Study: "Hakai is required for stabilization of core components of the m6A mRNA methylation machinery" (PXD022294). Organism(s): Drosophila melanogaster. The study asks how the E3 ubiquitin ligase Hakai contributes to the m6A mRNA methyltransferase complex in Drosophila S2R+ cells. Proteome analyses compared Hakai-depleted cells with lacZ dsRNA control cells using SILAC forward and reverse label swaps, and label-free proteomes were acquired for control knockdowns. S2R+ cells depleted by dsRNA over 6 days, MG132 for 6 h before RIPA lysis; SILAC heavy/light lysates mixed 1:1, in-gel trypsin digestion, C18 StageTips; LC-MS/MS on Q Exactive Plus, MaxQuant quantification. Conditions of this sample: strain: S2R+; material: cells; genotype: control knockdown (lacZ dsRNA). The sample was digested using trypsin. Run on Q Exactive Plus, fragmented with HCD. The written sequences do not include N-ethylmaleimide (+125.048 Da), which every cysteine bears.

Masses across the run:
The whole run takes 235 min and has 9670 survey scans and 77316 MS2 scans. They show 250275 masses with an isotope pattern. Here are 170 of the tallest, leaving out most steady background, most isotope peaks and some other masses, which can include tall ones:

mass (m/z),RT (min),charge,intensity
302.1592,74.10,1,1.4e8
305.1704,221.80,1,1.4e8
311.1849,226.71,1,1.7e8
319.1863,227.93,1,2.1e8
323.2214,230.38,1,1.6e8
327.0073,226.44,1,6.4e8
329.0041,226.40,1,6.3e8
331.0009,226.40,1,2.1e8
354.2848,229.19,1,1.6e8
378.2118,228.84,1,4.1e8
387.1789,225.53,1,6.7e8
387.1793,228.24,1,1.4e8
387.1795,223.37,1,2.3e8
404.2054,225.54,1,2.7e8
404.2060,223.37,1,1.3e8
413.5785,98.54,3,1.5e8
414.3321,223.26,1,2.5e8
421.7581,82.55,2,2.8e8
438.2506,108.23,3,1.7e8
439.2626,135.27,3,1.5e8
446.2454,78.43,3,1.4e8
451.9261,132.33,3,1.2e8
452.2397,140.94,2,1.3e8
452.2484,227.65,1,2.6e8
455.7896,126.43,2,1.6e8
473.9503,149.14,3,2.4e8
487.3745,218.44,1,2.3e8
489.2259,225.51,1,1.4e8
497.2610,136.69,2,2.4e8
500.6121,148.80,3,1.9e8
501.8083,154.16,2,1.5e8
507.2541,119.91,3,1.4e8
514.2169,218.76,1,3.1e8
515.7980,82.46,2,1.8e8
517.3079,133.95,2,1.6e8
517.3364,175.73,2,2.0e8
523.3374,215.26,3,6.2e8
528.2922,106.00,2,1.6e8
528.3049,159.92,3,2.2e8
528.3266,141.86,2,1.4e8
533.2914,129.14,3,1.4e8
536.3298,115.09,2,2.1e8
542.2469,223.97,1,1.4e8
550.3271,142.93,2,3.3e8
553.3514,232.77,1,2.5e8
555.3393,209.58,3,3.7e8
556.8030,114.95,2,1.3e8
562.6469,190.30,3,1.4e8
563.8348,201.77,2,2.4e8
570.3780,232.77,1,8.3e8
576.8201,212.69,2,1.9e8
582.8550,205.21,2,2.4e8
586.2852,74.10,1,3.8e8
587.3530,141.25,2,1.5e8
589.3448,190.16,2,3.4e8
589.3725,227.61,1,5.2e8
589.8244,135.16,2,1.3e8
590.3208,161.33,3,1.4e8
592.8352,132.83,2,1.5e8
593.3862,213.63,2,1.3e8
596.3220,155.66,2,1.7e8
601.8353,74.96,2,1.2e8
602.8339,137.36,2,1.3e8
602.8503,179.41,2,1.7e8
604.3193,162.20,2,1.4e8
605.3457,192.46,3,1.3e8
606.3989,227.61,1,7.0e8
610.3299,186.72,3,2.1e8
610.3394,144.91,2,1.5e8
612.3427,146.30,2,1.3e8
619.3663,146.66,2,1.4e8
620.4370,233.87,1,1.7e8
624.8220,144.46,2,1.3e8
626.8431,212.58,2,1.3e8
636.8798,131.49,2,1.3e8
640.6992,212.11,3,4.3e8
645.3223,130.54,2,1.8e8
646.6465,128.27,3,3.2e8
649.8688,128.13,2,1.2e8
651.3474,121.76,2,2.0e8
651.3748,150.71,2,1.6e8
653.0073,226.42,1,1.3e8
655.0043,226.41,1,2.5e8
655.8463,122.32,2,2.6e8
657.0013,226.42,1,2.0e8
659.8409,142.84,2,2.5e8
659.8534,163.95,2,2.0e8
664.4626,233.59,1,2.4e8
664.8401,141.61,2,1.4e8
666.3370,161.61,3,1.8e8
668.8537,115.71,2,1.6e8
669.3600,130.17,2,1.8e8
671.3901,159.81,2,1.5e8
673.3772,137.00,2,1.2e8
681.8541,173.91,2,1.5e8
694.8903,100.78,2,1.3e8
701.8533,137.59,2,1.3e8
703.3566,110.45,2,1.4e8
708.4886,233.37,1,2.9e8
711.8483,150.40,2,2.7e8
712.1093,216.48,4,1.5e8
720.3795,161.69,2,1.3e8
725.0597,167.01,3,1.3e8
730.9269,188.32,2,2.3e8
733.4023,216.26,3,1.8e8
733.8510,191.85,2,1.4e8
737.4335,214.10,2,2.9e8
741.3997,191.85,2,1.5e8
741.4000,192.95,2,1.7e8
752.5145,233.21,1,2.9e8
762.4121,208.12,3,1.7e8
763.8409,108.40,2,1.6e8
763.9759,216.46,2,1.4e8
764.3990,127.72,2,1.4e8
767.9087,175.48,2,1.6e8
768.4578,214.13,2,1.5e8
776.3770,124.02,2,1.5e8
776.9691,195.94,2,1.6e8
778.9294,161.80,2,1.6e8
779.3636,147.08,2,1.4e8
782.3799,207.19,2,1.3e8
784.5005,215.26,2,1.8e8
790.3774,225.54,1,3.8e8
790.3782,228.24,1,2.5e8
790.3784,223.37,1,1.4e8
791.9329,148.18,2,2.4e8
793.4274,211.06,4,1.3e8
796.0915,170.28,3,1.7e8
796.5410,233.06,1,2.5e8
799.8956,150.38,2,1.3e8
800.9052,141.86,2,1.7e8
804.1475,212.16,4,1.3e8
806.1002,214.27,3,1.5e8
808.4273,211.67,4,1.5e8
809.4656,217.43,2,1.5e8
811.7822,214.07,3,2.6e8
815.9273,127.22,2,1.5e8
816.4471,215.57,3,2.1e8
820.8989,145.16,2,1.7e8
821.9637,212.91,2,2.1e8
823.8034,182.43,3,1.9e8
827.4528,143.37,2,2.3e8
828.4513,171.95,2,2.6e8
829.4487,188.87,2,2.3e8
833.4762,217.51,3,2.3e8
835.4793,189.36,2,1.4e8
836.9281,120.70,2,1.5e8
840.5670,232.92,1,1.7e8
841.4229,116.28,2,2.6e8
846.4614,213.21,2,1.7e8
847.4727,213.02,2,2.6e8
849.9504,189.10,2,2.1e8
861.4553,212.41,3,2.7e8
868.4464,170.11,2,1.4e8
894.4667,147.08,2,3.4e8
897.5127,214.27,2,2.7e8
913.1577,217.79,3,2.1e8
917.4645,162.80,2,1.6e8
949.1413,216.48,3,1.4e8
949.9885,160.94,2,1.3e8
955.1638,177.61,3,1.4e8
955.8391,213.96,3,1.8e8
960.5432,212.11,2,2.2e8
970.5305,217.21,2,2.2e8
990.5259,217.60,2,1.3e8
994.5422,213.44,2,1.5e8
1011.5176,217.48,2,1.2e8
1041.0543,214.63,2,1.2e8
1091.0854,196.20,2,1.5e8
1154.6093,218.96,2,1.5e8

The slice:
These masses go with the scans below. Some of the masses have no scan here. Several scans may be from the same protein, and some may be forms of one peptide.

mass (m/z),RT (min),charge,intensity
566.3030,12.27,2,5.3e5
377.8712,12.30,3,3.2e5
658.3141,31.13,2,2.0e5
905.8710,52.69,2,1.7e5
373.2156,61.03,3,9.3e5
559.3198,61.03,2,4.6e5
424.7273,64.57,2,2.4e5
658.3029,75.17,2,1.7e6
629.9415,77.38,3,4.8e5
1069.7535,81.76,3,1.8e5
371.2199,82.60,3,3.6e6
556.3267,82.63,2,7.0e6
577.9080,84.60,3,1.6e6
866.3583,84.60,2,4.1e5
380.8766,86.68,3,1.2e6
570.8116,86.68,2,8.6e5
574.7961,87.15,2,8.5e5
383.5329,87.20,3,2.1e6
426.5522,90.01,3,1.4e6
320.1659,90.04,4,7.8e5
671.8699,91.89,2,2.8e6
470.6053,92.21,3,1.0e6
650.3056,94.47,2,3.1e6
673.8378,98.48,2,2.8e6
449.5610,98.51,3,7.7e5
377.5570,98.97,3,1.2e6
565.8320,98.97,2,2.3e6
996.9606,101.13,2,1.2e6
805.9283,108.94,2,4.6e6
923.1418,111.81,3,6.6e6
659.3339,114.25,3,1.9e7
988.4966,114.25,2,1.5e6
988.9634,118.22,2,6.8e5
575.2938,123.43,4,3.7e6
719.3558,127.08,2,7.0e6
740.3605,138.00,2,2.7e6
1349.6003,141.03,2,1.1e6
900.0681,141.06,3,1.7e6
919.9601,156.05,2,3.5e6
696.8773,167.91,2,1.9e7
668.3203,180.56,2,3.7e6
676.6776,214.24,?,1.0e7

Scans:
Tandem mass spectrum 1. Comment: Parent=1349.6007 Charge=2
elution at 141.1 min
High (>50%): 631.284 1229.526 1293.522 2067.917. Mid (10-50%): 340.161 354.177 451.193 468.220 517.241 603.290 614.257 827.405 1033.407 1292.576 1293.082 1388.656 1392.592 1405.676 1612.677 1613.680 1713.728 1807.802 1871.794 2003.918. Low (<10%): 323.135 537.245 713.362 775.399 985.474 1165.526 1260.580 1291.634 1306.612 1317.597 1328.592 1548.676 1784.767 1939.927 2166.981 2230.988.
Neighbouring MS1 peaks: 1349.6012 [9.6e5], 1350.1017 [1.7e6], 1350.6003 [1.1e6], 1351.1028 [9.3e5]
Potential peptides:
1. NPGAQYPVSATGYVPYGM[+15.9949]YEQM[+15.9949]SR, confident
Peak assignments: 1293.52: y10, 631.28: b6, 1229.53: y10-64, 2067.92: y18, 614.26: b6-17, 2003.92: y18-64, 1405.68: b14, 468.22: b5, 1293.08: y23(2+)+i, 451.19: b5-17, 1392.59: y11, 354.18: int PGAQ, 517.24: int PGAQY, 1871.79: y16, 1713.73: y14, 603.29: a6, 827.41: b8, 1613.68: y13+i, 1388.66: b14-17, 1033.41: y8, 1612.68: y13, 340.16: b4, 1292.58: y23(2+), 1807.80: y16-64, 1784.77: y15, 323.14: b4-17, 1328.59: y11-64, 1260.58: y23-64(2+), 2230.99: y19, 985.47: b10, 1317.60: p-64(2+), 537.25: y4, 1548.68: y13-64, 2166.98: y19-64, 1306.61: b13

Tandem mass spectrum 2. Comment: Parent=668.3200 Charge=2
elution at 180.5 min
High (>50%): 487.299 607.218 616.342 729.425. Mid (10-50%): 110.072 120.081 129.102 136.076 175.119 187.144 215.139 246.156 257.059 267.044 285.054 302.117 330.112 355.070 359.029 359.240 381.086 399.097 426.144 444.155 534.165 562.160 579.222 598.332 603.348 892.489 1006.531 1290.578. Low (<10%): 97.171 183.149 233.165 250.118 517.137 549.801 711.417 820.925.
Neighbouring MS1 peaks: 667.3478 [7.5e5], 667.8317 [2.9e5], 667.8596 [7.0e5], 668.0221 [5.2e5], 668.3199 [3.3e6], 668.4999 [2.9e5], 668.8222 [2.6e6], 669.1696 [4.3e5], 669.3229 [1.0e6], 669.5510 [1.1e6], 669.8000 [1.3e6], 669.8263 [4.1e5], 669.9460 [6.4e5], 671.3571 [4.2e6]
Potential peptides:
1. CTNYLEQIAR, confident
Peak assignments: 616.34: y5, 729.43: y6, 607.22: b4, 487.30: y4, 246.16: y2, 892.49: y7, 175.12: y1, 444.16: b3, 1006.53: y8, 359.24: y3, 136.08: imm(Y), 598.33: y5-18, 330.11: b2, 426.14: b3-18, 579.22: a4, 302.12: a2, 711.42: y6-18

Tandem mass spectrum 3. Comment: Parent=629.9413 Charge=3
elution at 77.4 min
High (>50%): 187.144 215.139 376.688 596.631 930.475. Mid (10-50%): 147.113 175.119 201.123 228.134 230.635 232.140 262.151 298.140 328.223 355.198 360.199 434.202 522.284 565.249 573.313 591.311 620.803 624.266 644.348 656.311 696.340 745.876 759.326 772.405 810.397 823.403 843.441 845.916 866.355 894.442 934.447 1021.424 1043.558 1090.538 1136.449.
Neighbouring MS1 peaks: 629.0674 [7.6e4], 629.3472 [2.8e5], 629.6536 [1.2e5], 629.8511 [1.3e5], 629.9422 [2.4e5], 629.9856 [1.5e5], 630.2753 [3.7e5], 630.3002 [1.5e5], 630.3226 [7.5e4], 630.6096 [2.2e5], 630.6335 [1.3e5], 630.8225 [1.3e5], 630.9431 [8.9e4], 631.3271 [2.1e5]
Potential peptides:
1. RSAAEEDFDDYERER, fairly confident
Peak assignments: 376.69: y5(2+), 565.25: y8(2+), 434.20: y6(2+), 624.27: p-17(3+), 175.12: y1, 759.33: b7, 1136.45: b10, 1021.42: b9, 230.64: y3(2+), 866.36: y14(2+)
Looks chimeric with: TLISAQANVQGR [z=2] - 215.14: b2, 232.14: y2, 328.22: b3, 360.20: y3, 573.31: y5, 644.35: y6, 772.41: y7, 843.44: y8, 930.48: y9, 1043.56: y10

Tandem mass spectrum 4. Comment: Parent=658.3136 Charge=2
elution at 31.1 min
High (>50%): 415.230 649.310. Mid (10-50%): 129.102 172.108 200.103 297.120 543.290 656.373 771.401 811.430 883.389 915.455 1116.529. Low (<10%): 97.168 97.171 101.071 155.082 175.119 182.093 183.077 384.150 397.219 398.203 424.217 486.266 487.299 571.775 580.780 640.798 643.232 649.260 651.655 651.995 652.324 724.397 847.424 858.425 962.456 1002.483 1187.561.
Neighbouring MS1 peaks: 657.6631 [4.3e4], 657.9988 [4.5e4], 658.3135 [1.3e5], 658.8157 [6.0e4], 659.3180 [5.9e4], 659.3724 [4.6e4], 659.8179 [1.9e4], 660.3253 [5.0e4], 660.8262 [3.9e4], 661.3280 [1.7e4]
Potential peptides:
1. QANSGSDLGAPGNK, confident
Peak assignments: 415.23: y4, 649.31: p-18(2+), 915.46: y10, 543.29: y6, 1116.53: y12, 172.11: a2, 297.12: b3-17, 771.40: y8, 200.10: b2, 656.37: y7, 883.39: b10-18, 129.10: y1-18, 1002.48: y11, 384.15: b4-17, 101.07: a1, 397.22: y4-18, 486.27: y5, 183.08: b2-17, 155.08: int PG, 182.09: b2-18, 643.23: b7-17, 858.43: y9, 1187.56: y13, 398.20: y4-17

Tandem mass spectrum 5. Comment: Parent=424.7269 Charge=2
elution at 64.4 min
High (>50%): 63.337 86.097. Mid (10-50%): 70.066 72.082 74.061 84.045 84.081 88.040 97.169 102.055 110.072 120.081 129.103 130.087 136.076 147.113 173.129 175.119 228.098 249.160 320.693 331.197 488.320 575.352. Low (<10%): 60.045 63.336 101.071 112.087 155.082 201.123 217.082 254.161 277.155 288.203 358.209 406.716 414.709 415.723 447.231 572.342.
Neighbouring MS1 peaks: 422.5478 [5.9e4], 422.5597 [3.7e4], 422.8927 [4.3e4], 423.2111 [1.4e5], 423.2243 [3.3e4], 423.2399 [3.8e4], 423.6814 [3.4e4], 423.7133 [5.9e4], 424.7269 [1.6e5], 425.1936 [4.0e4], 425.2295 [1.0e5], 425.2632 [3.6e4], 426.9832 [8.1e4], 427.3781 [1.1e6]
Potential peptides:
1. DGTSSLLR, confident
Peak assignments: 86.10: imm(L/I), 175.12: y1, 575.35: y5, 74.06: imm(T), 488.32: y4, 88.04: a1, 60.05: imm(S), 358.21: y7-18(2+), 415.72: p-18(2+), 288.20: y2, 112.09: imm(R-17)

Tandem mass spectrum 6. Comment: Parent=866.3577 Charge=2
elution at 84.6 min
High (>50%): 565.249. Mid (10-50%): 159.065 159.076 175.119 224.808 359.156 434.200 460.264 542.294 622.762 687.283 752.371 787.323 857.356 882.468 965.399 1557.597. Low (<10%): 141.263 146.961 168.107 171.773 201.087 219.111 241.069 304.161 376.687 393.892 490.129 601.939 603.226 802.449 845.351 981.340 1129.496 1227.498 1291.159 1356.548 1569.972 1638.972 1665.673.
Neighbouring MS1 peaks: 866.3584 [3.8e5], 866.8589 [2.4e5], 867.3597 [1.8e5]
Compared with scan 3, this peptide measures about 156.10 Da lighter. Recurring here: that scan's y1 and y8(2+). Moved by the same mass: that scan's b7 to 603.23 (b6 here).
Potential peptides:
1. SAAEEDFDDYERER, confident
Peak assignments: 565.25: y8(2+), 752.37: y5, 175.12: y1, 622.76: y9(2+), 159.08: b2, 787.32: y12(2+), 1557.60: b13, 687.28: y10(2+), 460.26: y3, 857.36: p-18(2+), 359.16: b4, 965.40: y7-17, 603.23: b6, 1129.50: y8, 1227.50: y9-17, 304.16: y2, 201.09: int AE

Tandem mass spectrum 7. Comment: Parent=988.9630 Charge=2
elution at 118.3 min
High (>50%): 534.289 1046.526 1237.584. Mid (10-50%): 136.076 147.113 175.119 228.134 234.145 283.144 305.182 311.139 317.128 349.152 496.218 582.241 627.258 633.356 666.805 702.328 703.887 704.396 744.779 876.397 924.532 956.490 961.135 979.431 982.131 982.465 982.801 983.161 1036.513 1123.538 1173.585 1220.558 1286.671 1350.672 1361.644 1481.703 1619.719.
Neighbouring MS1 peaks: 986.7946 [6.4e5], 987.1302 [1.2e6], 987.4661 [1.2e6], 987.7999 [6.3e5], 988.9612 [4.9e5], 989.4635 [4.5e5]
Potential peptides:
1. FYGQMINSM[+15.9949]NAAVSAAASK, confident
Peak assignments: 1237.58: y13, 534.29: y6, 1123.54: y12, 1173.59: y13-64, 1350.67: y14, 1481.70: y15, 147.11: y1, 283.14: a2, 311.14: b2, 627.26: b5, 234.15: y2, 305.18: y3, 496.22: b4, 349.15: int YGQ, 1036.51: y11, 704.40: y8, 633.36: y7, 1220.56: y13-17, 228.13: int IN, 317.13: int GQM, 136.08: imm(Y), 1286.67: y14-64

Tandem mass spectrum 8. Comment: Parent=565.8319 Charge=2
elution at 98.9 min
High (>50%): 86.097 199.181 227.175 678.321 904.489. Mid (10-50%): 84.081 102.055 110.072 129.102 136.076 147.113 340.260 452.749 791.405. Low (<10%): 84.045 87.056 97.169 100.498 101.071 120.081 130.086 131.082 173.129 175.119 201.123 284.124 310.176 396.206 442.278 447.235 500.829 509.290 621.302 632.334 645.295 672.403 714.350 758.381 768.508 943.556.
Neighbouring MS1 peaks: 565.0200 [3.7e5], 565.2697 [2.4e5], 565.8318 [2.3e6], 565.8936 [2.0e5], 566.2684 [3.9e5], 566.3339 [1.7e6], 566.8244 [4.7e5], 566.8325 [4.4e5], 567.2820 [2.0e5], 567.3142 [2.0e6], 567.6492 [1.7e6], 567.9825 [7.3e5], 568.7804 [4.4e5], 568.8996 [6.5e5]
Potential peptides:
1. LILLGSSHYK, confident
Peak assignments: 86.10: imm(L/I), 199.18: a2, 227.18: b2, 678.32: y6, 904.49: y8, 791.41: y7, 340.26: b3, 129.10: y1-18, 110.07: imm(H), 147.11: y1, 84.08: imm(K-17), 452.75: y8(2+), 136.08: imm(Y), 310.18: y2, 396.21: y7(2+), 447.24: y3, 130.09: y1-17, 621.30: y5, 509.29: y9(2+)

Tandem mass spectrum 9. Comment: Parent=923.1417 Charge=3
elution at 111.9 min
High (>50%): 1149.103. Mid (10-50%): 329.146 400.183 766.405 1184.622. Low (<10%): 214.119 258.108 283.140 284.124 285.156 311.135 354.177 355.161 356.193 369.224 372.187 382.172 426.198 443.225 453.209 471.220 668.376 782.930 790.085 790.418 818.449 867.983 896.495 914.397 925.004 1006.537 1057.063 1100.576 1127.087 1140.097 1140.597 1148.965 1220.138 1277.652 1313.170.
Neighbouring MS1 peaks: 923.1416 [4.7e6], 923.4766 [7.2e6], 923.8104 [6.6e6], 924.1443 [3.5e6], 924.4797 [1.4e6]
Potential peptides:
1. AAADAAPSTYGGVAGTAGPVTNTAVARPPR, confident
Peak assignments: 1149.10: y24(2+), 400.18: b5, 1184.62: y25(2+), 329.15: b4, 925.00: y20(2+), 471.22: b6, 1006.54: y21(2+), 818.45: y17(2+), 382.17: b5-18, 258.11: int AAD, 214.12: b3, 1220.14: y26(2+), 355.16: int DAAP, 782.93: y16(2+), 1140.60: y24-17(2+), 1100.58: y23(2+), 311.14: b4-18, 896.50: y19(2+), 285.16: int GGVA, 1277.65: y27(2+), 1057.06: y22(2+), 372.19: a5, 443.23: a6, 1140.10: y24-18(2+), 668.38: y13(2+), 867.98: y18(2+), 453.21: b6-18, 1313.17: y28(2+), 369.22: y3

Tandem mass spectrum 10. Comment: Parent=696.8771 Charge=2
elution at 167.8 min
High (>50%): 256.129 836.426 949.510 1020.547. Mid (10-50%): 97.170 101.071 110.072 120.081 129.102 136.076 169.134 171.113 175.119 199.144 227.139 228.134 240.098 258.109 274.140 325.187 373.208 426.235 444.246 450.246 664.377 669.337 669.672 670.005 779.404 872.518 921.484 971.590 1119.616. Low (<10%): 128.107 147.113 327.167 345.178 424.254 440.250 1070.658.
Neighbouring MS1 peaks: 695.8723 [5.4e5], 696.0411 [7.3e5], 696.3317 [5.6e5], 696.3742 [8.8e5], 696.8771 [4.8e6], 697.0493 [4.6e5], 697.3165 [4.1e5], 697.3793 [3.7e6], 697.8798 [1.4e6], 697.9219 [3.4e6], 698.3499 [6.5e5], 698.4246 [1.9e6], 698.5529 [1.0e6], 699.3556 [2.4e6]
Potential peptides:
1. SSVVALGDTLFQR, confident
Peak assignments: 836.43: y7, 1020.55: y9, 256.13: b3-18, 949.51: y8, 274.14: b3, 664.38: y5, 1119.62: y10, 175.12: y1, 779.40: y6, 373.21: b4, 199.14: int VV, 120.08: imm(F), 426.24: b5-18, 444.25: b5, 171.11: int VA, 450.25: y3, 101.07: imm(Q)

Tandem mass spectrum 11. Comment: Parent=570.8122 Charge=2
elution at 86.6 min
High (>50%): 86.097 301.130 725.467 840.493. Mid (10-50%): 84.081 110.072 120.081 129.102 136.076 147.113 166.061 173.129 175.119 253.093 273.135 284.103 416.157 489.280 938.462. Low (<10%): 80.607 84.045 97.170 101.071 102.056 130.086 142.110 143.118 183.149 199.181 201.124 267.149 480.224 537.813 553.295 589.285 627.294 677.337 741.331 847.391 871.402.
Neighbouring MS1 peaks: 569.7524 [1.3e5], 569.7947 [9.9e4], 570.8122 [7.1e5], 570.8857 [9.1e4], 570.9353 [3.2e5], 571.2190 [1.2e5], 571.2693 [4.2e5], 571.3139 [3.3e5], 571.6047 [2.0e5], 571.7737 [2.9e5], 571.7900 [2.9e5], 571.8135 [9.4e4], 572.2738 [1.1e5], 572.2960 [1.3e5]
Potential peptides:
1. YHDPILINR, confident
Peak assignments: 725.47: y6, 301.13: b2, 86.10: imm(L/I), 840.49: y7, 416.16: b3, 489.28: y8(2+), 110.07: imm(H), 253.09: int HD, 273.14: a2, 136.08: imm(Y), 175.12: y1

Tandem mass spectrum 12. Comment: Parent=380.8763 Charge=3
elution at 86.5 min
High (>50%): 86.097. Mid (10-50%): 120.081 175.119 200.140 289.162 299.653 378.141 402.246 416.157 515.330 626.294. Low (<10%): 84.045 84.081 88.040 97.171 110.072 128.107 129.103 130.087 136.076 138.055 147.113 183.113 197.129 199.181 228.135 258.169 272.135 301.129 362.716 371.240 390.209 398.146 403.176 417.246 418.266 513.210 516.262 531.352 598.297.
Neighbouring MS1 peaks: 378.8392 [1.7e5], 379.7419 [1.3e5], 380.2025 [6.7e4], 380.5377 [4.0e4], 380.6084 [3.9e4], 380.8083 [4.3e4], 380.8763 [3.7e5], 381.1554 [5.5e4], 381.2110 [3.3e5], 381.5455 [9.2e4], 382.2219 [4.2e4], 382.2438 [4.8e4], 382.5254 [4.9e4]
Same neutral mass as scan 11, at another charge and at about the same time. Recurring here: that scan's b2, b3 and y1.
Potential peptides:
1. YHDPILINR, confident
Peak assignments: 86.10: imm(L/I), 402.25: y3, 515.33: y4, 175.12: y1, 289.16: y2, 200.14: int IN-28, 416.16: b3, 626.29: b5, 301.13: b2, 513.21: b4, 136.08: imm(Y), 110.07: imm(H), 272.14: y2-17, 398.15: b3-18, 88.04: imm(D), 598.30: a5, 258.17: y4(2+), 228.14: int IN

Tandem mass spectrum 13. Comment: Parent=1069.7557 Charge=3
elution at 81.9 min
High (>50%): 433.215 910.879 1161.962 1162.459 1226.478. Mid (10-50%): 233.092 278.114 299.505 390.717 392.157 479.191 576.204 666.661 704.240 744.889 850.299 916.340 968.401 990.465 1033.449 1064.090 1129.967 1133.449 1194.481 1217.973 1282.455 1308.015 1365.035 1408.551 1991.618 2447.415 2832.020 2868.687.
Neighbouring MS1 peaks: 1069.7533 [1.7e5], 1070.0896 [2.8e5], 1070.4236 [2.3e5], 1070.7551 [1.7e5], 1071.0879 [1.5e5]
Potential peptides:
1. YNNSNYEGESDNPEYNHM[+15.9949]GDAELDGSGGR, fairly confident
Peak assignments: 1162.46: y22(2+)+i, 1226.48: y23(2+), 1161.96: y22(2+), 910.88: y17(2+), 433.22: y5, 1217.97: y23-17(2+), 278.11: b2, 1308.02: y24(2+), 1129.97: y22-64(2+), 1365.04: y25(2+), 1133.45: y21(2+), 1408.55: y26(2+), 1194.48: y23-64(2+), 1033.45: y11, 479.19: b4, 576.20: b5-17, 392.16: b3

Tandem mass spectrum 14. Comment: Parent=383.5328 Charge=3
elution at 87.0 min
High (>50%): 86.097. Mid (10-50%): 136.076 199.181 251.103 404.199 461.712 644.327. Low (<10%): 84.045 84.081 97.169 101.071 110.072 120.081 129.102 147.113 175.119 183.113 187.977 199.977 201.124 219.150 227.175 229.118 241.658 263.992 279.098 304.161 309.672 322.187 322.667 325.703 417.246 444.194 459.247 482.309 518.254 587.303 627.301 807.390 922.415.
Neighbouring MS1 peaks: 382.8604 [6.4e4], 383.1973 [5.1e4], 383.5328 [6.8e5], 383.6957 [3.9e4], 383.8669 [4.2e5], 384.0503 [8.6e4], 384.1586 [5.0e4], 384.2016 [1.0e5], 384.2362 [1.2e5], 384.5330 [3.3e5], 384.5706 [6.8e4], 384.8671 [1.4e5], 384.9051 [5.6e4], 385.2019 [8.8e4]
Potential peptides:
1. ILDYGQHFR, confident
Peak assignments: 86.10: imm(L/I), 404.20: y6(2+), 644.33: y5, 136.08: imm(Y), 251.10: int DY-28, 199.18: a2, 461.71: y7(2+), 459.25: y3, 120.08: imm(F), 518.25: y8(2+), 807.39: y6, 175.12: y1, 322.19: y2, 322.67: y5(2+), 229.12: int LD, 922.42: y7, 201.12: int LD-28, 279.10: int DY, 110.07: imm(H), 227.18: b2, 587.30: y4, 101.07: imm(Q), 627.30: y5-17, 84.05: imm(Q-17)

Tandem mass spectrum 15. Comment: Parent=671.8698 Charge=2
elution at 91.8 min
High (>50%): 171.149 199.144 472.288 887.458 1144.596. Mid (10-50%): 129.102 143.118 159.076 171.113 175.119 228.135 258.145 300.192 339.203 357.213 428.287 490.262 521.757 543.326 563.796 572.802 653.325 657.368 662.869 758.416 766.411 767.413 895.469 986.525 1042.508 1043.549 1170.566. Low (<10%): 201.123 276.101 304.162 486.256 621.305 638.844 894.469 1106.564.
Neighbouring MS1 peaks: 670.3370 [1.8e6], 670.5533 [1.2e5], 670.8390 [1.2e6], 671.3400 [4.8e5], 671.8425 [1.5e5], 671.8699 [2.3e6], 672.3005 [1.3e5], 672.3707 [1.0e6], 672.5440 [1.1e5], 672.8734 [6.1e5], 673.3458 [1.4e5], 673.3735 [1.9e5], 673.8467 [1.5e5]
Potential peptides:
1. VVTGVETNAPSLR, confident
Peak assignments: 887.46: y8, 1144.60: y11, 171.15: a2, 199.14: b2, 472.29: y4, 758.42: y7, 1043.55: y10, 357.21: b4, 258.15: int VTG, 657.37: y6, 175.12: y1, 543.33: y5, 572.80: y11(2+), 662.87: p-18(2+), 339.20: b4-18, 986.53: y9, 563.80: y11-18(2+), 300.19: b3, 159.08: int TG, 201.12: int VT
Looks chimeric with: VAGAM[+15.9949]QLYSVER [z=2] - 171.11: b2, 228.14: b3, 304.16: y2, 490.26: y4, 653.33: y5, 766.41: y6, 894.47: y7

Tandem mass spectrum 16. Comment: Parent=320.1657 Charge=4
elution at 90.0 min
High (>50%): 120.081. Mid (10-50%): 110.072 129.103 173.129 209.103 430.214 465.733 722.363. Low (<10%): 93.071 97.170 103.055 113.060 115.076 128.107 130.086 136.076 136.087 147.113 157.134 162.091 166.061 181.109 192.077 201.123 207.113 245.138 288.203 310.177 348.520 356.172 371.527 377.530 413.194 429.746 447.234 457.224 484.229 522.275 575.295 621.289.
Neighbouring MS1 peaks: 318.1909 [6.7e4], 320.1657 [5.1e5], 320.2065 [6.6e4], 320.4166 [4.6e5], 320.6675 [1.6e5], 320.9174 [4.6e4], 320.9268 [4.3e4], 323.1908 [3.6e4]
Potential peptides:
1. FSIAHFQHYK, confident
Peak assignments: 120.08: imm(F), 173.13: int SI-28, 465.73: y7(2+), 209.10: int AH, 110.07: imm(H), 430.21: y6(2+), 129.10: y1-18, 722.36: y5, 147.11: y1, 136.08: imm(Y), 310.18: y2, 130.09: y1-17, 201.12: int SI, 181.11: int AH-28, 447.23: y3, 522.28: y8(2+), 413.19: int HFQ, 207.11: a2, 348.52: y8(3+), 356.17: int AHF, 457.22: y7-17(2+), 575.30: y4, 377.53: y9(3+), 484.23: int AHFQ

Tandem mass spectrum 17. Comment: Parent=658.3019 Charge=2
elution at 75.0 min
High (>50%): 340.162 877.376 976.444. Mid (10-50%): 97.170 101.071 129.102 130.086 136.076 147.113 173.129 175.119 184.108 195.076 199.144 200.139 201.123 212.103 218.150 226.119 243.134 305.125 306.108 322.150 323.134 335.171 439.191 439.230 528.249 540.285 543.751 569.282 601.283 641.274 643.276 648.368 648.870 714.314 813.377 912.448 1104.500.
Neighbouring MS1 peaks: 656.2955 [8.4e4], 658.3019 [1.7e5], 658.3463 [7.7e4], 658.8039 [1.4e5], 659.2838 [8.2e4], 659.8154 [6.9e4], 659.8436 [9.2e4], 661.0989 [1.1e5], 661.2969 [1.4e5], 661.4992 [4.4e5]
Potential peptides:
1. NPQVYADM[+15.9949]YAK, confident
Peak assignments: 877.38: y7, 976.44: y8, 340.16: b3, 601.28: y10(2+), 813.38: y7-64, 101.07: imm(Q), 129.10: y1-18, 226.12: int PQ, 714.31: y6, 136.08: imm(Y), 323.13: b3-17, 147.11: y1, 528.25: y4, 912.45: y8-64, 439.23: b4, 212.10: b2, 195.08: b2-17, 543.75: y9-18(2+), 184.11: a2, 200.14: y2-18, 201.12: y2-17, 439.19: y7(2+), 1104.50: y9, 569.28: y10-64(2+), 130.09: y1-17, 322.15: b3-18, 218.15: y2, 643.28: y5

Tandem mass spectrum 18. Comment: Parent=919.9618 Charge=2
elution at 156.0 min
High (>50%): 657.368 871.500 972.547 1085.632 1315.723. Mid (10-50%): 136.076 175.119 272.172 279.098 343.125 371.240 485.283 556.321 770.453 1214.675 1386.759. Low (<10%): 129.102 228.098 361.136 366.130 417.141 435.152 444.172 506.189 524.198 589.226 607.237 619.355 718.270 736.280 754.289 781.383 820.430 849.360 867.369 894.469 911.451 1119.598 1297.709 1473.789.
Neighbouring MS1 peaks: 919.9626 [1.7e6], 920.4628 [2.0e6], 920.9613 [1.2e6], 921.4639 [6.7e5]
Potential peptides:
1. YDSSATELTTLTANVPR, confident
Peak assignments: 972.55: y9, 1085.63: y10, 657.37: y6, 871.50: y8, 1315.72: y12, 272.17: y2, 1214.68: y11, 770.45: y7, 556.32: y5, 136.08: imm(Y), 279.10: b2, 1386.76: y13, 175.12: y1, 485.28: y4, 371.24: y3, 736.28: b7-18, 506.19: b5-18, 1473.79: y14, 524.20: b5, 849.36: b8-18, 366.13: b3, 607.24: b6-18, 435.15: b4-18, 867.37: b8, 361.14: int DSSA, 911.45: p-17(2+), 754.29: b7, 1297.71: y12-18

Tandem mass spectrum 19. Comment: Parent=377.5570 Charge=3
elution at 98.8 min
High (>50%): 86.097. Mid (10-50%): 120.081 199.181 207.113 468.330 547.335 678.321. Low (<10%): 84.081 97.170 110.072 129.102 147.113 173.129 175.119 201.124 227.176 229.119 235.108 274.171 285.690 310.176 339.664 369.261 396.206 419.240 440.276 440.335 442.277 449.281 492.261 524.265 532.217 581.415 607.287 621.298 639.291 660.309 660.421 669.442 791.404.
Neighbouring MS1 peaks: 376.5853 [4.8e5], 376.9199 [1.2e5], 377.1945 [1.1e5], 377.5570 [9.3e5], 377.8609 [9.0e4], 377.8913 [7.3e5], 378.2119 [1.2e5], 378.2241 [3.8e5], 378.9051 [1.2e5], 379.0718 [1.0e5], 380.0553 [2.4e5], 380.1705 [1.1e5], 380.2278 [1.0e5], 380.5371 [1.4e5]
Same neutral mass as scan 8, at another charge and at about the same time. Recurring here: that scan's b2, y1, y2, y5, y6, y7 and y7(2+).
Potential peptides:
1. LILLGSSHYK, confident
Peak assignments: 86.10: imm(L/I), 199.18: a2, 678.32: y6, 227.18: b2, 129.10: y1-18, 791.40: y7, 84.08: imm(K-17), 147.11: y1, 396.21: y7(2+), 110.07: imm(H), 339.66: y6(2+), 660.31: y6-18, 621.30: y5, 310.18: y2
Looks chimeric with: RLVVLPFRK [z=3] - 369.26: b3, 468.33: b4, 547.34: y4, 581.42: b5, 660.42: y5

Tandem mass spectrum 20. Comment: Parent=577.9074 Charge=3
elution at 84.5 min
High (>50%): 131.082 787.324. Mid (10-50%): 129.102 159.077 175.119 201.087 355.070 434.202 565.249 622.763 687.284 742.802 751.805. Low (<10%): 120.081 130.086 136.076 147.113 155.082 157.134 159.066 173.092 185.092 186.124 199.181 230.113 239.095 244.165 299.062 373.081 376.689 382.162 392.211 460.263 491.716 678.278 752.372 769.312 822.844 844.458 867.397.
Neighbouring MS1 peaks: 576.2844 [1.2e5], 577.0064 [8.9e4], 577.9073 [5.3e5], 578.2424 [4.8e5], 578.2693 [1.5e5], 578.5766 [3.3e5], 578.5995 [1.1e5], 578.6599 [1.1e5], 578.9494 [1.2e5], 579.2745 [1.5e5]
Same neutral mass as scan 6, at another charge and at about the same time. Recurring here: that scan's b2, y1, y3, y5, y8(2+), y9(2+), y10(2+) and y12(2+).
Potential peptides:
1. SAAEEDFDDYERER, confident
Peak assignments: 787.32: y12(2+), 131.08: a2, 687.28: y10(2+), 159.08: b2, 751.81: y11(2+), 565.25: y8(2+), 622.76: y9(2+), 175.12: y1, 742.80: y11-18(2+), 434.20: y6(2+), 201.09: int AE, 376.69: y5(2+), 230.11: b3, 678.28: y10-18(2+), 120.08: imm(F), 173.09: int AE-28, 136.08: imm(Y), 491.72: y7(2+), 822.84: y13(2+), 460.26: y3, 752.37: y5, 867.40: y6

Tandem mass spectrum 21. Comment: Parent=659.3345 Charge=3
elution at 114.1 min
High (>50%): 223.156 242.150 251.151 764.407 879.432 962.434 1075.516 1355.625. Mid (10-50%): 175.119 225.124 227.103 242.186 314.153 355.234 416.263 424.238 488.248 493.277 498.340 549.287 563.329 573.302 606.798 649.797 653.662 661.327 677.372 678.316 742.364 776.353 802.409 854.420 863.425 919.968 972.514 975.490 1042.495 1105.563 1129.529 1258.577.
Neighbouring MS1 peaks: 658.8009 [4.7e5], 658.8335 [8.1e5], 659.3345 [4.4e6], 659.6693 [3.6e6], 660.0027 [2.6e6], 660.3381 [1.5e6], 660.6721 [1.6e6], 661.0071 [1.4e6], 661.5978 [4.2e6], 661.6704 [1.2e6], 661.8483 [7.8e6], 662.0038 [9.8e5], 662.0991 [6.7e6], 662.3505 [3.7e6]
Potential peptides:
1. HIELKPESYDSNFIQR, confident
Peak assignments: 242.15: int IQ, 223.16: a2, 1355.63: y11, 251.15: b2, 764.41: y6, 879.43: y7, 1129.53: y9, 863.43: y14(2+), 175.12: y1, 678.32: y11(2+), 653.66: p-17(3+), 919.97: y15(2+), 1042.50: y8, 742.36: y12(2+), 227.10: int PE, 606.80: b10(2+), 493.28: b4, 677.37: y5, 242.19: int LK, 416.26: y3, 1258.58: y10, 563.33: y4, 424.24: b7(2+), 854.42: y14-18(2+), 549.29: b9(2+)

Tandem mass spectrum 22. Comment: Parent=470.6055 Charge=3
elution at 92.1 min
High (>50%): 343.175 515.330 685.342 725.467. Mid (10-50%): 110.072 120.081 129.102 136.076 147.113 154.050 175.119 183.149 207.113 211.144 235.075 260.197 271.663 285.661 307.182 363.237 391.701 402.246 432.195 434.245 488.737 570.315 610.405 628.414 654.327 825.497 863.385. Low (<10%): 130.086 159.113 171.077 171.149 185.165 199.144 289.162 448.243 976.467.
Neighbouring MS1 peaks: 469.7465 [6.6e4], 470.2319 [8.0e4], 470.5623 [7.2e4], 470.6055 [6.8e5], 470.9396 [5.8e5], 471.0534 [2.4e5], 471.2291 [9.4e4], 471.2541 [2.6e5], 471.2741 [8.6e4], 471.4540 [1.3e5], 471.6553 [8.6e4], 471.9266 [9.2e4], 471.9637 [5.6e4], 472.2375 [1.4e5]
Compared with scan 11, the neutral mass is about 269.18 Da heavier. Shared peaks include scan 11's y1 and y6. Moved by the same mass: scan 11's b2 to 570.32 (b4 here), b3 to 685.34 (b5 here).
Potential peptides:
1. LRYHDPILINR, confident
Peak assignments: 515.33: y4, 343.18: b5(2+), 685.34: b5, 725.47: y6, 183.15: int PI-28, 391.70: b6(2+), 402.25: y3, 363.24: y6(2+), 175.12: y1, 628.41: y5, 136.08: imm(Y), 285.66: b4(2+), 110.07: imm(H), 211.14: int PI, 570.32: b4, 448.24: b7(2+), 289.16: y2

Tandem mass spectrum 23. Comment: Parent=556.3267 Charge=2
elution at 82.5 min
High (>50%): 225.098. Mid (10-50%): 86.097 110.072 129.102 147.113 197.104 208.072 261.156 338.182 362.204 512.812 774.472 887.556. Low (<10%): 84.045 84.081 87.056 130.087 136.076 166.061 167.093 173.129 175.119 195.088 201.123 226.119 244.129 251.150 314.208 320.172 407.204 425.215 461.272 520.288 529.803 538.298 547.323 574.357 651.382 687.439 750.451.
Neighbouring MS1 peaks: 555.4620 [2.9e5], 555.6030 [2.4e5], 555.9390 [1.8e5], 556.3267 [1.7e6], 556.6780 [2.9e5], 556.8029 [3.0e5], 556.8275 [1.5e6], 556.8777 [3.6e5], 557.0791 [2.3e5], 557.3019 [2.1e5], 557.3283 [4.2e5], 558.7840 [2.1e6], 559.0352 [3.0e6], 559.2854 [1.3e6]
Potential peptides:
1. SHLSILVTNK, confident
Peak assignments: 225.10: b2, 887.56: y8, 338.18: b3, 774.47: y7, 129.10: y1-18, 362.20: y3, 86.10: imm(L/I), 110.07: imm(H), 512.81: y9(2+), 147.11: y1, 261.16: y2, 197.10: a2, 651.38: b6, 520.29: b5-18, 461.27: y4, 84.08: imm(K-17), 574.36: y5, 547.32: p-18(2+), 130.09: y1-17, 425.22: b4, 750.45: b7, 314.21: int LSI, 244.13: y2-17, 538.30: b5, 687.44: y6, 201.12: int LS, 320.17: b3-18, 87.06: imm(N), 407.20: b4-18, 173.13: int LS-28, 251.15: int HL

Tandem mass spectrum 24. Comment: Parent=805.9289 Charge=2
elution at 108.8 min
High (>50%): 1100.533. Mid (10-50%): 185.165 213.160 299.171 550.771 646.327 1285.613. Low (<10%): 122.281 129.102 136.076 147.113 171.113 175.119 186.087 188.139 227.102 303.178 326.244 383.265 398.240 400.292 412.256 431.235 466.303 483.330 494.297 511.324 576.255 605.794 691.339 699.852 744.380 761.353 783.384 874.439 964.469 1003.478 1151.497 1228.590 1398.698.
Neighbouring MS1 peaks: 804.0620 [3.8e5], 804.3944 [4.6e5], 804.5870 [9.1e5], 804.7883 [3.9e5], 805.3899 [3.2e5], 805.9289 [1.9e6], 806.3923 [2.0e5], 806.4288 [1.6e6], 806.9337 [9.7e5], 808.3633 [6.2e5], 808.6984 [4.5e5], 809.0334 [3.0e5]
Potential peptides:
1. LVLGQPELDSQQQR, confident
Peak assignments: 1100.53: y9, 213.16: b2, 299.17: int LGQ, 550.77: y9(2+), 1285.61: y11, 185.17: a2, 646.33: y5, 326.24: b3, 175.12: y1, 761.35: y6, 511.32: b5, 874.44: y7, 1398.70: y12, 398.24: int VLGQ, 383.27: b4, 605.79: y10-18(2+), 171.11: int LG, 483.33: a5, 699.85: y12(2+), 691.34: y12-17(2+), 186.09: int GQ, 1003.48: y8, 1228.59: y10, 494.30: b5-17, 431.24: y3, 303.18: y2, 227.10: int PE

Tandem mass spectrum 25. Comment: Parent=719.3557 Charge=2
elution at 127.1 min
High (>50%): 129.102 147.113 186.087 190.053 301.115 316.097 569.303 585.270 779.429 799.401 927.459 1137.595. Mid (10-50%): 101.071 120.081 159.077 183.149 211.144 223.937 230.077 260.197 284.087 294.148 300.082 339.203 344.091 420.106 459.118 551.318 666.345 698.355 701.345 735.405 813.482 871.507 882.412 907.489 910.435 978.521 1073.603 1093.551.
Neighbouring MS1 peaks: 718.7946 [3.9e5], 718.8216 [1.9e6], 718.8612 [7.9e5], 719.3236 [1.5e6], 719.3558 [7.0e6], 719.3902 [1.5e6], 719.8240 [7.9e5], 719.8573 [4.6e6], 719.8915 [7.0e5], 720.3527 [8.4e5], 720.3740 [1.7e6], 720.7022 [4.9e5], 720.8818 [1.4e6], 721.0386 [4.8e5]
Potential peptides:
1. ANDPLQTLYQM[+15.9949]K, confident
Peak assignments: 569.30: y9(2+), 799.40: y6, 1137.60: y9, 186.09: b2, 129.10: y1-18, 301.12: b3, 585.27: y4, 147.11: y1, 927.46: y7, 339.20: int PLQ, 1073.60: y9-64, 698.36: y5, 294.15: y2, 101.07: imm(Q), 735.41: y6-64, 910.44: y7-17, 284.09: b3-17

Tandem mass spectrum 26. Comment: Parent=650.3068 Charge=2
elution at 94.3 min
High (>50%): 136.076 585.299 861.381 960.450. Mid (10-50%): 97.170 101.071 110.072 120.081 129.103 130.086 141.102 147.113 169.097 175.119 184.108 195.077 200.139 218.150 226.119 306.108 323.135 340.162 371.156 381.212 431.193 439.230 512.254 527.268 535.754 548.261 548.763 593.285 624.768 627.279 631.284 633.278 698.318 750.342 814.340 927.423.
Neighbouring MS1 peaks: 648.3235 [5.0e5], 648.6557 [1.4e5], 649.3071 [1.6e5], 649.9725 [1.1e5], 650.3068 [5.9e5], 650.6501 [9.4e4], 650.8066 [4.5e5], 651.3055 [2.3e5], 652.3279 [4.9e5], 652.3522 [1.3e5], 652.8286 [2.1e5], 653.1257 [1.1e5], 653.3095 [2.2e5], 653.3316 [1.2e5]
Relative to scan 17, this peptide measures about 15.99 Da lighter. Shared peaks include that scan's b3, b4, y1 and y2. Moved by the same mass, divided by the ion's charge: that scan's y4 to 512.25, y5 to 627.28, y6 to 698.32, y7 to 861.38, y7(2+) to 431.19.
Potential peptides:
1. NPQVYADMYAK, confident
Peak assignments: 861.38: y7, 960.45: y8, 136.08: imm(Y), 129.10: y1-18, 593.29: y10(2+), 323.14: b3-17, 101.07: imm(Q), 147.11: y1, 340.16: b3, 698.32: y6, 218.15: y2, 226.12: int PQ, 512.25: y4, 195.08: b2-17, 627.28: y5, 535.75: y9-18(2+), 184.11: a2, 130.09: y1-17, 439.23: b4, 200.14: y2-18, 431.19: y7(2+), 381.21: y3

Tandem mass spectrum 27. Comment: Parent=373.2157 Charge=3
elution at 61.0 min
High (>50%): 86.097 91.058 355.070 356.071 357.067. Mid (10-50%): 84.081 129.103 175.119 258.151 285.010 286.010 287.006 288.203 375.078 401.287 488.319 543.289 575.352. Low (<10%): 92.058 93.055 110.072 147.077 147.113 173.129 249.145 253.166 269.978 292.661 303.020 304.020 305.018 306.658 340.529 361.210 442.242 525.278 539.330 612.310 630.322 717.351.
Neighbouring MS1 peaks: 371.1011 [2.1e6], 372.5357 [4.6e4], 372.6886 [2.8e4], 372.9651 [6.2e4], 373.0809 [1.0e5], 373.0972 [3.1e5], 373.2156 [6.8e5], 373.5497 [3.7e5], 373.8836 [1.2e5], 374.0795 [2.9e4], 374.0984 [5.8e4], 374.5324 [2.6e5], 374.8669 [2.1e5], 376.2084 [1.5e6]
Relative to scan 5, the neutral mass is about 269.19 Da heavier. Shared peaks include that scan's y1, y2, y4 and y5.
Potential peptides:
1. IRDGTSSLLR, confident
Peak assignments: 86.10: imm(L/I), 288.20: y2, 488.32: y4, 401.29: y3, 175.12: y1, 575.35: y5, 543.29: b5, 525.28: b5-18, 306.66: b6-18(2+), 612.31: b6-18, 253.17: b2-17, 717.35: b7, 442.24: b4, 630.32: b6

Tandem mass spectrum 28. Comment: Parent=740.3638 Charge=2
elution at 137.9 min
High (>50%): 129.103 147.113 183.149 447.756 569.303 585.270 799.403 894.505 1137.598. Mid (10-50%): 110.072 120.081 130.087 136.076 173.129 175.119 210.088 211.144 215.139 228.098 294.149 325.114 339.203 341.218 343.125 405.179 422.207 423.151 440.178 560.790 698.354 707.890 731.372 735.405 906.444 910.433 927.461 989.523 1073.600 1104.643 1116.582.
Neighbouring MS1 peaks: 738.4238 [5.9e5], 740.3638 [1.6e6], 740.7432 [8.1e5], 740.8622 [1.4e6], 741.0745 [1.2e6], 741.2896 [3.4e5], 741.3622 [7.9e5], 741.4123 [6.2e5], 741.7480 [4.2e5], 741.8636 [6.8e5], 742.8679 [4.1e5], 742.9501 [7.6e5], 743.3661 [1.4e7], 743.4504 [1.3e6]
Against scan 25, the neutral mass is about 42.02 Da heavier. Recurring here: that scan's y1, y2, y4, y5, y6, y7, y9 and y9(2+). Moved by the same mass: that scan's b2 to 228.10, b3 to 343.13.
Potential peptides:
1. [+42.0106]-ANDPLQTLYQM[+15.9949]K, fairly confident
Peak assignments: 183.15: int PL-28, 569.30: y9(2+), 1137.60: y9, 799.40: y6, 129.10: y1-18, 585.27: y4, 147.11: y1, 339.20: int PLQ, 210.09: b2-18, 211.14: int PL, 343.13: b3, 927.46: y7, 136.08: imm(Y), 215.14: int TL, 228.10: b2, 294.15: y2, 1073.60: y9-64, 698.35: y5, 325.11: b3-18, 130.09: y1-17, 422.21: y3, 440.18: b4, 735.41: y6-64, 560.79: y9-17(2+), 405.18: y3-17, 423.15: b4-17, 910.43: y7-17

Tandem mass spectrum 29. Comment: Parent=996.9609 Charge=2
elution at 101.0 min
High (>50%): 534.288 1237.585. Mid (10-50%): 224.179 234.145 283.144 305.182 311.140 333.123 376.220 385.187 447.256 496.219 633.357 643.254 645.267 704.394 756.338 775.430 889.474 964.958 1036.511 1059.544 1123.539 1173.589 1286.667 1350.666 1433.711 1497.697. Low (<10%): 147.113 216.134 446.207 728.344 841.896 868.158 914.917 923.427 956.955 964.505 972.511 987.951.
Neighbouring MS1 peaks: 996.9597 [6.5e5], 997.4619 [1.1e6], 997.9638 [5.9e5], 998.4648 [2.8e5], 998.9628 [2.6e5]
Against scan 7, the neutral mass is about 16.00 Da heavier. Recurring here: that scan's y3, y6, y7, y8, y11, y12, y13 and y14. Shifted by that mass: that scan's b5 to 643.25, y15 to 1497.70.
Potential peptides:
1. FYGQM[+15.9949]INSM[+15.9949]NAAVSAAASK, confident
Peak assignments: 534.29: y6, 1237.59: y13, 305.18: y3, 633.36: y7, 1123.54: y12, 283.14: a2, 1350.67: y14, 234.15: y2, 376.22: y4, 704.39: y8, 1173.59: y13-64, 333.12: int GQM[+15.9949], 447.26: y5, 311.14: b2, 643.25: b5, 889.47: y10, 964.96: p-64(2+), 1036.51: y11, 756.34: b6, 1497.70: y15, 1286.67: y14-64, 1433.71: y15-64, 1059.54: y12-64, 775.43: y9, 496.22: b4, 728.34: a6, 216.13: y2-18, 923.43: y18(2+), 147.11: y1, 987.95: p-18(2+), 972.51: y11-64, 446.21: int GQM[+15.9949]I, 841.90: y17(2+), 914.92: y18-17(2+)

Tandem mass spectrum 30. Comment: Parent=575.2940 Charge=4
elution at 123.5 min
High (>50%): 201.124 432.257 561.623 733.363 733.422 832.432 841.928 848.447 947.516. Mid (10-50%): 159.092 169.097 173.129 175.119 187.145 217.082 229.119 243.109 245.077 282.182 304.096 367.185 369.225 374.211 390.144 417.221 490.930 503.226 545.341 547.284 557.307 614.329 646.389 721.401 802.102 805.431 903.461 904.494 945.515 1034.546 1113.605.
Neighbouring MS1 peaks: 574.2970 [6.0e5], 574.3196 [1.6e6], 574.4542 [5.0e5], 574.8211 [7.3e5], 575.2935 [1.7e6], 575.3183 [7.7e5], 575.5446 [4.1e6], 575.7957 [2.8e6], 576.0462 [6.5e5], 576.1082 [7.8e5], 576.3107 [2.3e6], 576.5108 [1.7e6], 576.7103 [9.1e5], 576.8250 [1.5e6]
Potential peptides:
1. NQM[+15.9949]ILPDDKNPAIVWDKER, confident
Peak assignments: 841.93: y14(2+), 432.26: y3, 733.36: y5, 561.62: y14(3+), 832.43: y6, 490.93: y12(3+), 557.31: y9(2+), 547.28: y4, 175.12: y1, 282.18: int PAI, 945.52: y7, 243.11: b2, 390.14: b3, 367.19: y5(2+), 159.09: imm(W), 1113.61: y9, 614.33: y10(2+), 374.21: int M[+15.9949]IL, 503.23: b4, 169.10: int PA

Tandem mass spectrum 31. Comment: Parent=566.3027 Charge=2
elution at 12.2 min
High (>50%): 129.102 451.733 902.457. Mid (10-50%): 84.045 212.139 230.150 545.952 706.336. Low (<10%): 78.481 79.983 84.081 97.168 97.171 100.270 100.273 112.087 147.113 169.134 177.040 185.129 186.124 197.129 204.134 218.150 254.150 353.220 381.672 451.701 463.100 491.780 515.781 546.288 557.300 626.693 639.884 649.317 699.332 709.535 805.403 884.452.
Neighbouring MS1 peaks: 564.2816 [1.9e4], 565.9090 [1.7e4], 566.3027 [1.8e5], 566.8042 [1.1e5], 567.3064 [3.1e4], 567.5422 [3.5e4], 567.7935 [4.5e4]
Potential peptides:
1. TKPVGSSEAAGK, confident
Peak assignments: 129.10: y1-18, 902.46: y10, 451.73: y10(2+), 230.15: b2, 706.34: y8, 212.14: b2-18, 84.05: imm(E-18), 169.13: int PV-28, 197.13: int PV, 515.78: y11(2+), 84.08: imm(K-17), 805.40: y9, 147.11: y1, 649.32: y7, 186.12: y2-18, 204.13: y2, 884.45: y10-18, 254.15: int PVG, 557.30: p-18(2+)

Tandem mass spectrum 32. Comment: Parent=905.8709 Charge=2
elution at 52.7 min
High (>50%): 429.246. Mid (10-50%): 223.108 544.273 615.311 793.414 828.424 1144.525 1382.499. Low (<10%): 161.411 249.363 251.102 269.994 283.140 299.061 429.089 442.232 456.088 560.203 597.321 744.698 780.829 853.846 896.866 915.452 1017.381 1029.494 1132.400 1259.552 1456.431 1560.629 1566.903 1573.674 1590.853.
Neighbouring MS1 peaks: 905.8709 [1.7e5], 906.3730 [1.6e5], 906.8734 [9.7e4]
Potential peptides:
1. SYGDEDDGGSGGVADPGQK, confident
Peak assignments: 429.25: y4, 223.11: a2, 1382.50: b15, 828.42: y9, 1144.53: y13, 615.31: y6, 544.27: y5, 1259.55: y14, 1029.49: y12, 251.10: b2, 915.45: y10, 283.14: int PGQ, 896.87: p-18(2+), 1560.63: y17, 780.83: y17(2+), 853.85: y18-17(2+)

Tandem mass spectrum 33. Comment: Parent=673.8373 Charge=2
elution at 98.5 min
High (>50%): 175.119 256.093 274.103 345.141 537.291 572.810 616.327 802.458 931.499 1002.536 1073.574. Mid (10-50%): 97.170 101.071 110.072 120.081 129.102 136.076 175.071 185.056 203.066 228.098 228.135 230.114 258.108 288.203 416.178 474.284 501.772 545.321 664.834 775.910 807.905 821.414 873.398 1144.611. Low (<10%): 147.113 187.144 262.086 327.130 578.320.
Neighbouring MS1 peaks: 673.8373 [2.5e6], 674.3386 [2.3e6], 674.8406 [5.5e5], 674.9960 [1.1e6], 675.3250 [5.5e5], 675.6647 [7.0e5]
Potential peptides:
1. DSAAAEEKAWLR, confident
Peak assignments: 1002.54: y8, 537.29: y9(2+), 931.50: y7, 274.10: b3, 256.09: b3-18, 572.81: y10(2+), 175.12: y1, 345.14: b4, 1073.57: y9, 616.33: y11(2+), 802.46: y6, 545.32: y4, 664.83: p-18(2+), 501.77: y8(2+), 185.06: b2-18, 203.07: b2, 474.28: y3, 175.07: a2, 416.18: b5, 288.20: y2, 873.40: b9, 230.11: int SAA, 1144.61: y10, 327.13: b4-18

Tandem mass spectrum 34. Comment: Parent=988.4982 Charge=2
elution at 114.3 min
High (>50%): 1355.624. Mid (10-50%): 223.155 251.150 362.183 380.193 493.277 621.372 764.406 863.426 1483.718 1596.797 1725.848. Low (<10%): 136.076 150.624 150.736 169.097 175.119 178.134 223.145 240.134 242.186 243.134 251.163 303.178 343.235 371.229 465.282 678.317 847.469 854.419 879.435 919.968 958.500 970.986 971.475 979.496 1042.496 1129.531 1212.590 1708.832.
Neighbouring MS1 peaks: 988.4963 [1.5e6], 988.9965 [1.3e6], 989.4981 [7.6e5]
The same neutral mass as scan 21, at another charge and at about the same time. Shared peaks include scan 21's y6, y7, y8, y9, y11, y11(2+), y14(2+) and y15(2+).
Potential peptides:
1. HIELKPESYDSNFIQR, confident
Peak assignments: 1355.62: y11, 621.37: b5, 493.28: b4, 251.15: b2, 223.16: a2, 380.19: b3, 362.18: b3-18, 764.41: y6, 1483.72: y12, 1725.85: y14, 863.43: y14(2+), 1596.80: y13, 175.12: y1, 979.50: p-18(2+), 1212.59: b10, 1129.53: y9, 243.13: int IE, 919.97: y15(2+), 465.28: a4, 854.42: y14-18(2+), 371.23: int ELK, 303.18: y2, 678.32: y11(2+), 1042.50: y8, 242.19: int LK, 879.44: y7, 1708.83: y14-17, 136.08: imm(Y), 847.47: b7

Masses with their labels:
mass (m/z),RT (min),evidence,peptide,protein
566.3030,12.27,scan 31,TKPVGSSEAAGK,Sec16
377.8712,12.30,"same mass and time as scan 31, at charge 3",TKPVGSSEAAGK,Sec16
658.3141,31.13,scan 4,QANSGSDLGAPGNK,Sec16
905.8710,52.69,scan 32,SYGDEDDGGSGGVADPGQK,Sec16
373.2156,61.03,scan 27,IRDGTSSLLR,Sec16
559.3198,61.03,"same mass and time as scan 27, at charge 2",IRDGTSSLLR,Sec16
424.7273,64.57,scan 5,DGTSSLLR,Sec16
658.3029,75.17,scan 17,NPQVYADM[+15.9949]YAK,Sec16
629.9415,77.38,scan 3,RSAAEEDFDDYERER,Sec16
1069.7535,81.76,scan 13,YNNSNYEGESDNPEYNHM[+15.9949]GDAELDGSGGR,Sec16
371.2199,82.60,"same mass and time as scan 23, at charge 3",SHLSILVTNK,Sec16
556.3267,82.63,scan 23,SHLSILVTNK,Sec16
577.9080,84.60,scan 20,SAAEEDFDDYERER,Sec16
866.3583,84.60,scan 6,SAAEEDFDDYERER,Sec16
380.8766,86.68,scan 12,YHDPILINR,Sec16
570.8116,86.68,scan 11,YHDPILINR,Sec16
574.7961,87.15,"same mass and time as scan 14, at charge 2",ILDYGQHFR,Sec16
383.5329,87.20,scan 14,ILDYGQHFR,Sec16
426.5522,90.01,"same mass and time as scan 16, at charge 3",FSIAHFQHYK,Sec16
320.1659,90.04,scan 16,FSIAHFQHYK,Sec16
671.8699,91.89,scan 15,VVTGVETNAPSLR,Sec16
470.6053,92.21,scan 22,LRYHDPILINR,Sec16
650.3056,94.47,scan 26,NPQVYADMYAK,Sec16
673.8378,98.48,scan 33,DSAAAEEKAWLR,Sec16
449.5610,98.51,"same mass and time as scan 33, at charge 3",DSAAAEEKAWLR,Sec16
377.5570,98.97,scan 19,LILLGSSHYK,Sec16
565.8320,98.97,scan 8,LILLGSSHYK,Sec16
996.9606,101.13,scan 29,FYGQM[+15.9949]INSM[+15.9949]NAAVSAAASK,Sec16
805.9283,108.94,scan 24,LVLGQPELDSQQQR,Sec16
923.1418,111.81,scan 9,AAADAAPSTYGGVAGTAGPVTNTAVARPPR,Sec16
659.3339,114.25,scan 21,HIELKPESYDSNFIQR,Sec16
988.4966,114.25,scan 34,HIELKPESYDSNFIQR,Sec16
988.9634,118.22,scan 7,FYGQMINSM[+15.9949]NAAVSAAASK,Sec16
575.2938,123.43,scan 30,NQM[+15.9949]ILPDDKNPAIVWDKER,Sec16
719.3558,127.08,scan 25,ANDPLQTLYQM[+15.9949]K,Sec16
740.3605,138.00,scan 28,[+42.0106]-ANDPLQTLYQM[+15.9949]K,Sec16
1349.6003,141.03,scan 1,NPGAQYPVSATGYVPYGM[+15.9949]YEQM[+15.9949]SR,Sec16
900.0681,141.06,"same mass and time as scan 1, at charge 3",NPGAQYPVSATGYVPYGM[+15.9949]YEQM[+15.9949]SR,Sec16
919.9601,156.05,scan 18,YDSSATELTTLTANVPR,Sec16
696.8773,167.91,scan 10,SSVVALGDTLFQR,Sec16
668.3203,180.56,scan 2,CTNYLEQIAR,Sec16
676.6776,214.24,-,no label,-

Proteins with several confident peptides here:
- Scans 1, 2, 3, 4, 5, 6, 7, 8, 9, 10, 11, 12, 13, 14, 15, 16, 17, 18, 19, 20, 21, 22, 23, 24, 25, 26, 27, 28, 29, 30, 31, 32, 33 and 34: 27 peptides of Secretory 16, isoform J (Sec16, X2JEY9). These scans cover residues 544-557, 605-617, 832-860, 869-883, 929-982, 1136-1165, 1210-1219, 1433-1444, 1465-1474, 1483-1495, 1515-1541, 1569-1578, 1585-1619, 1627-1637, 1650-1661, 1977-2007, 2014-2027 and 2045-2063 of its 2242 residues.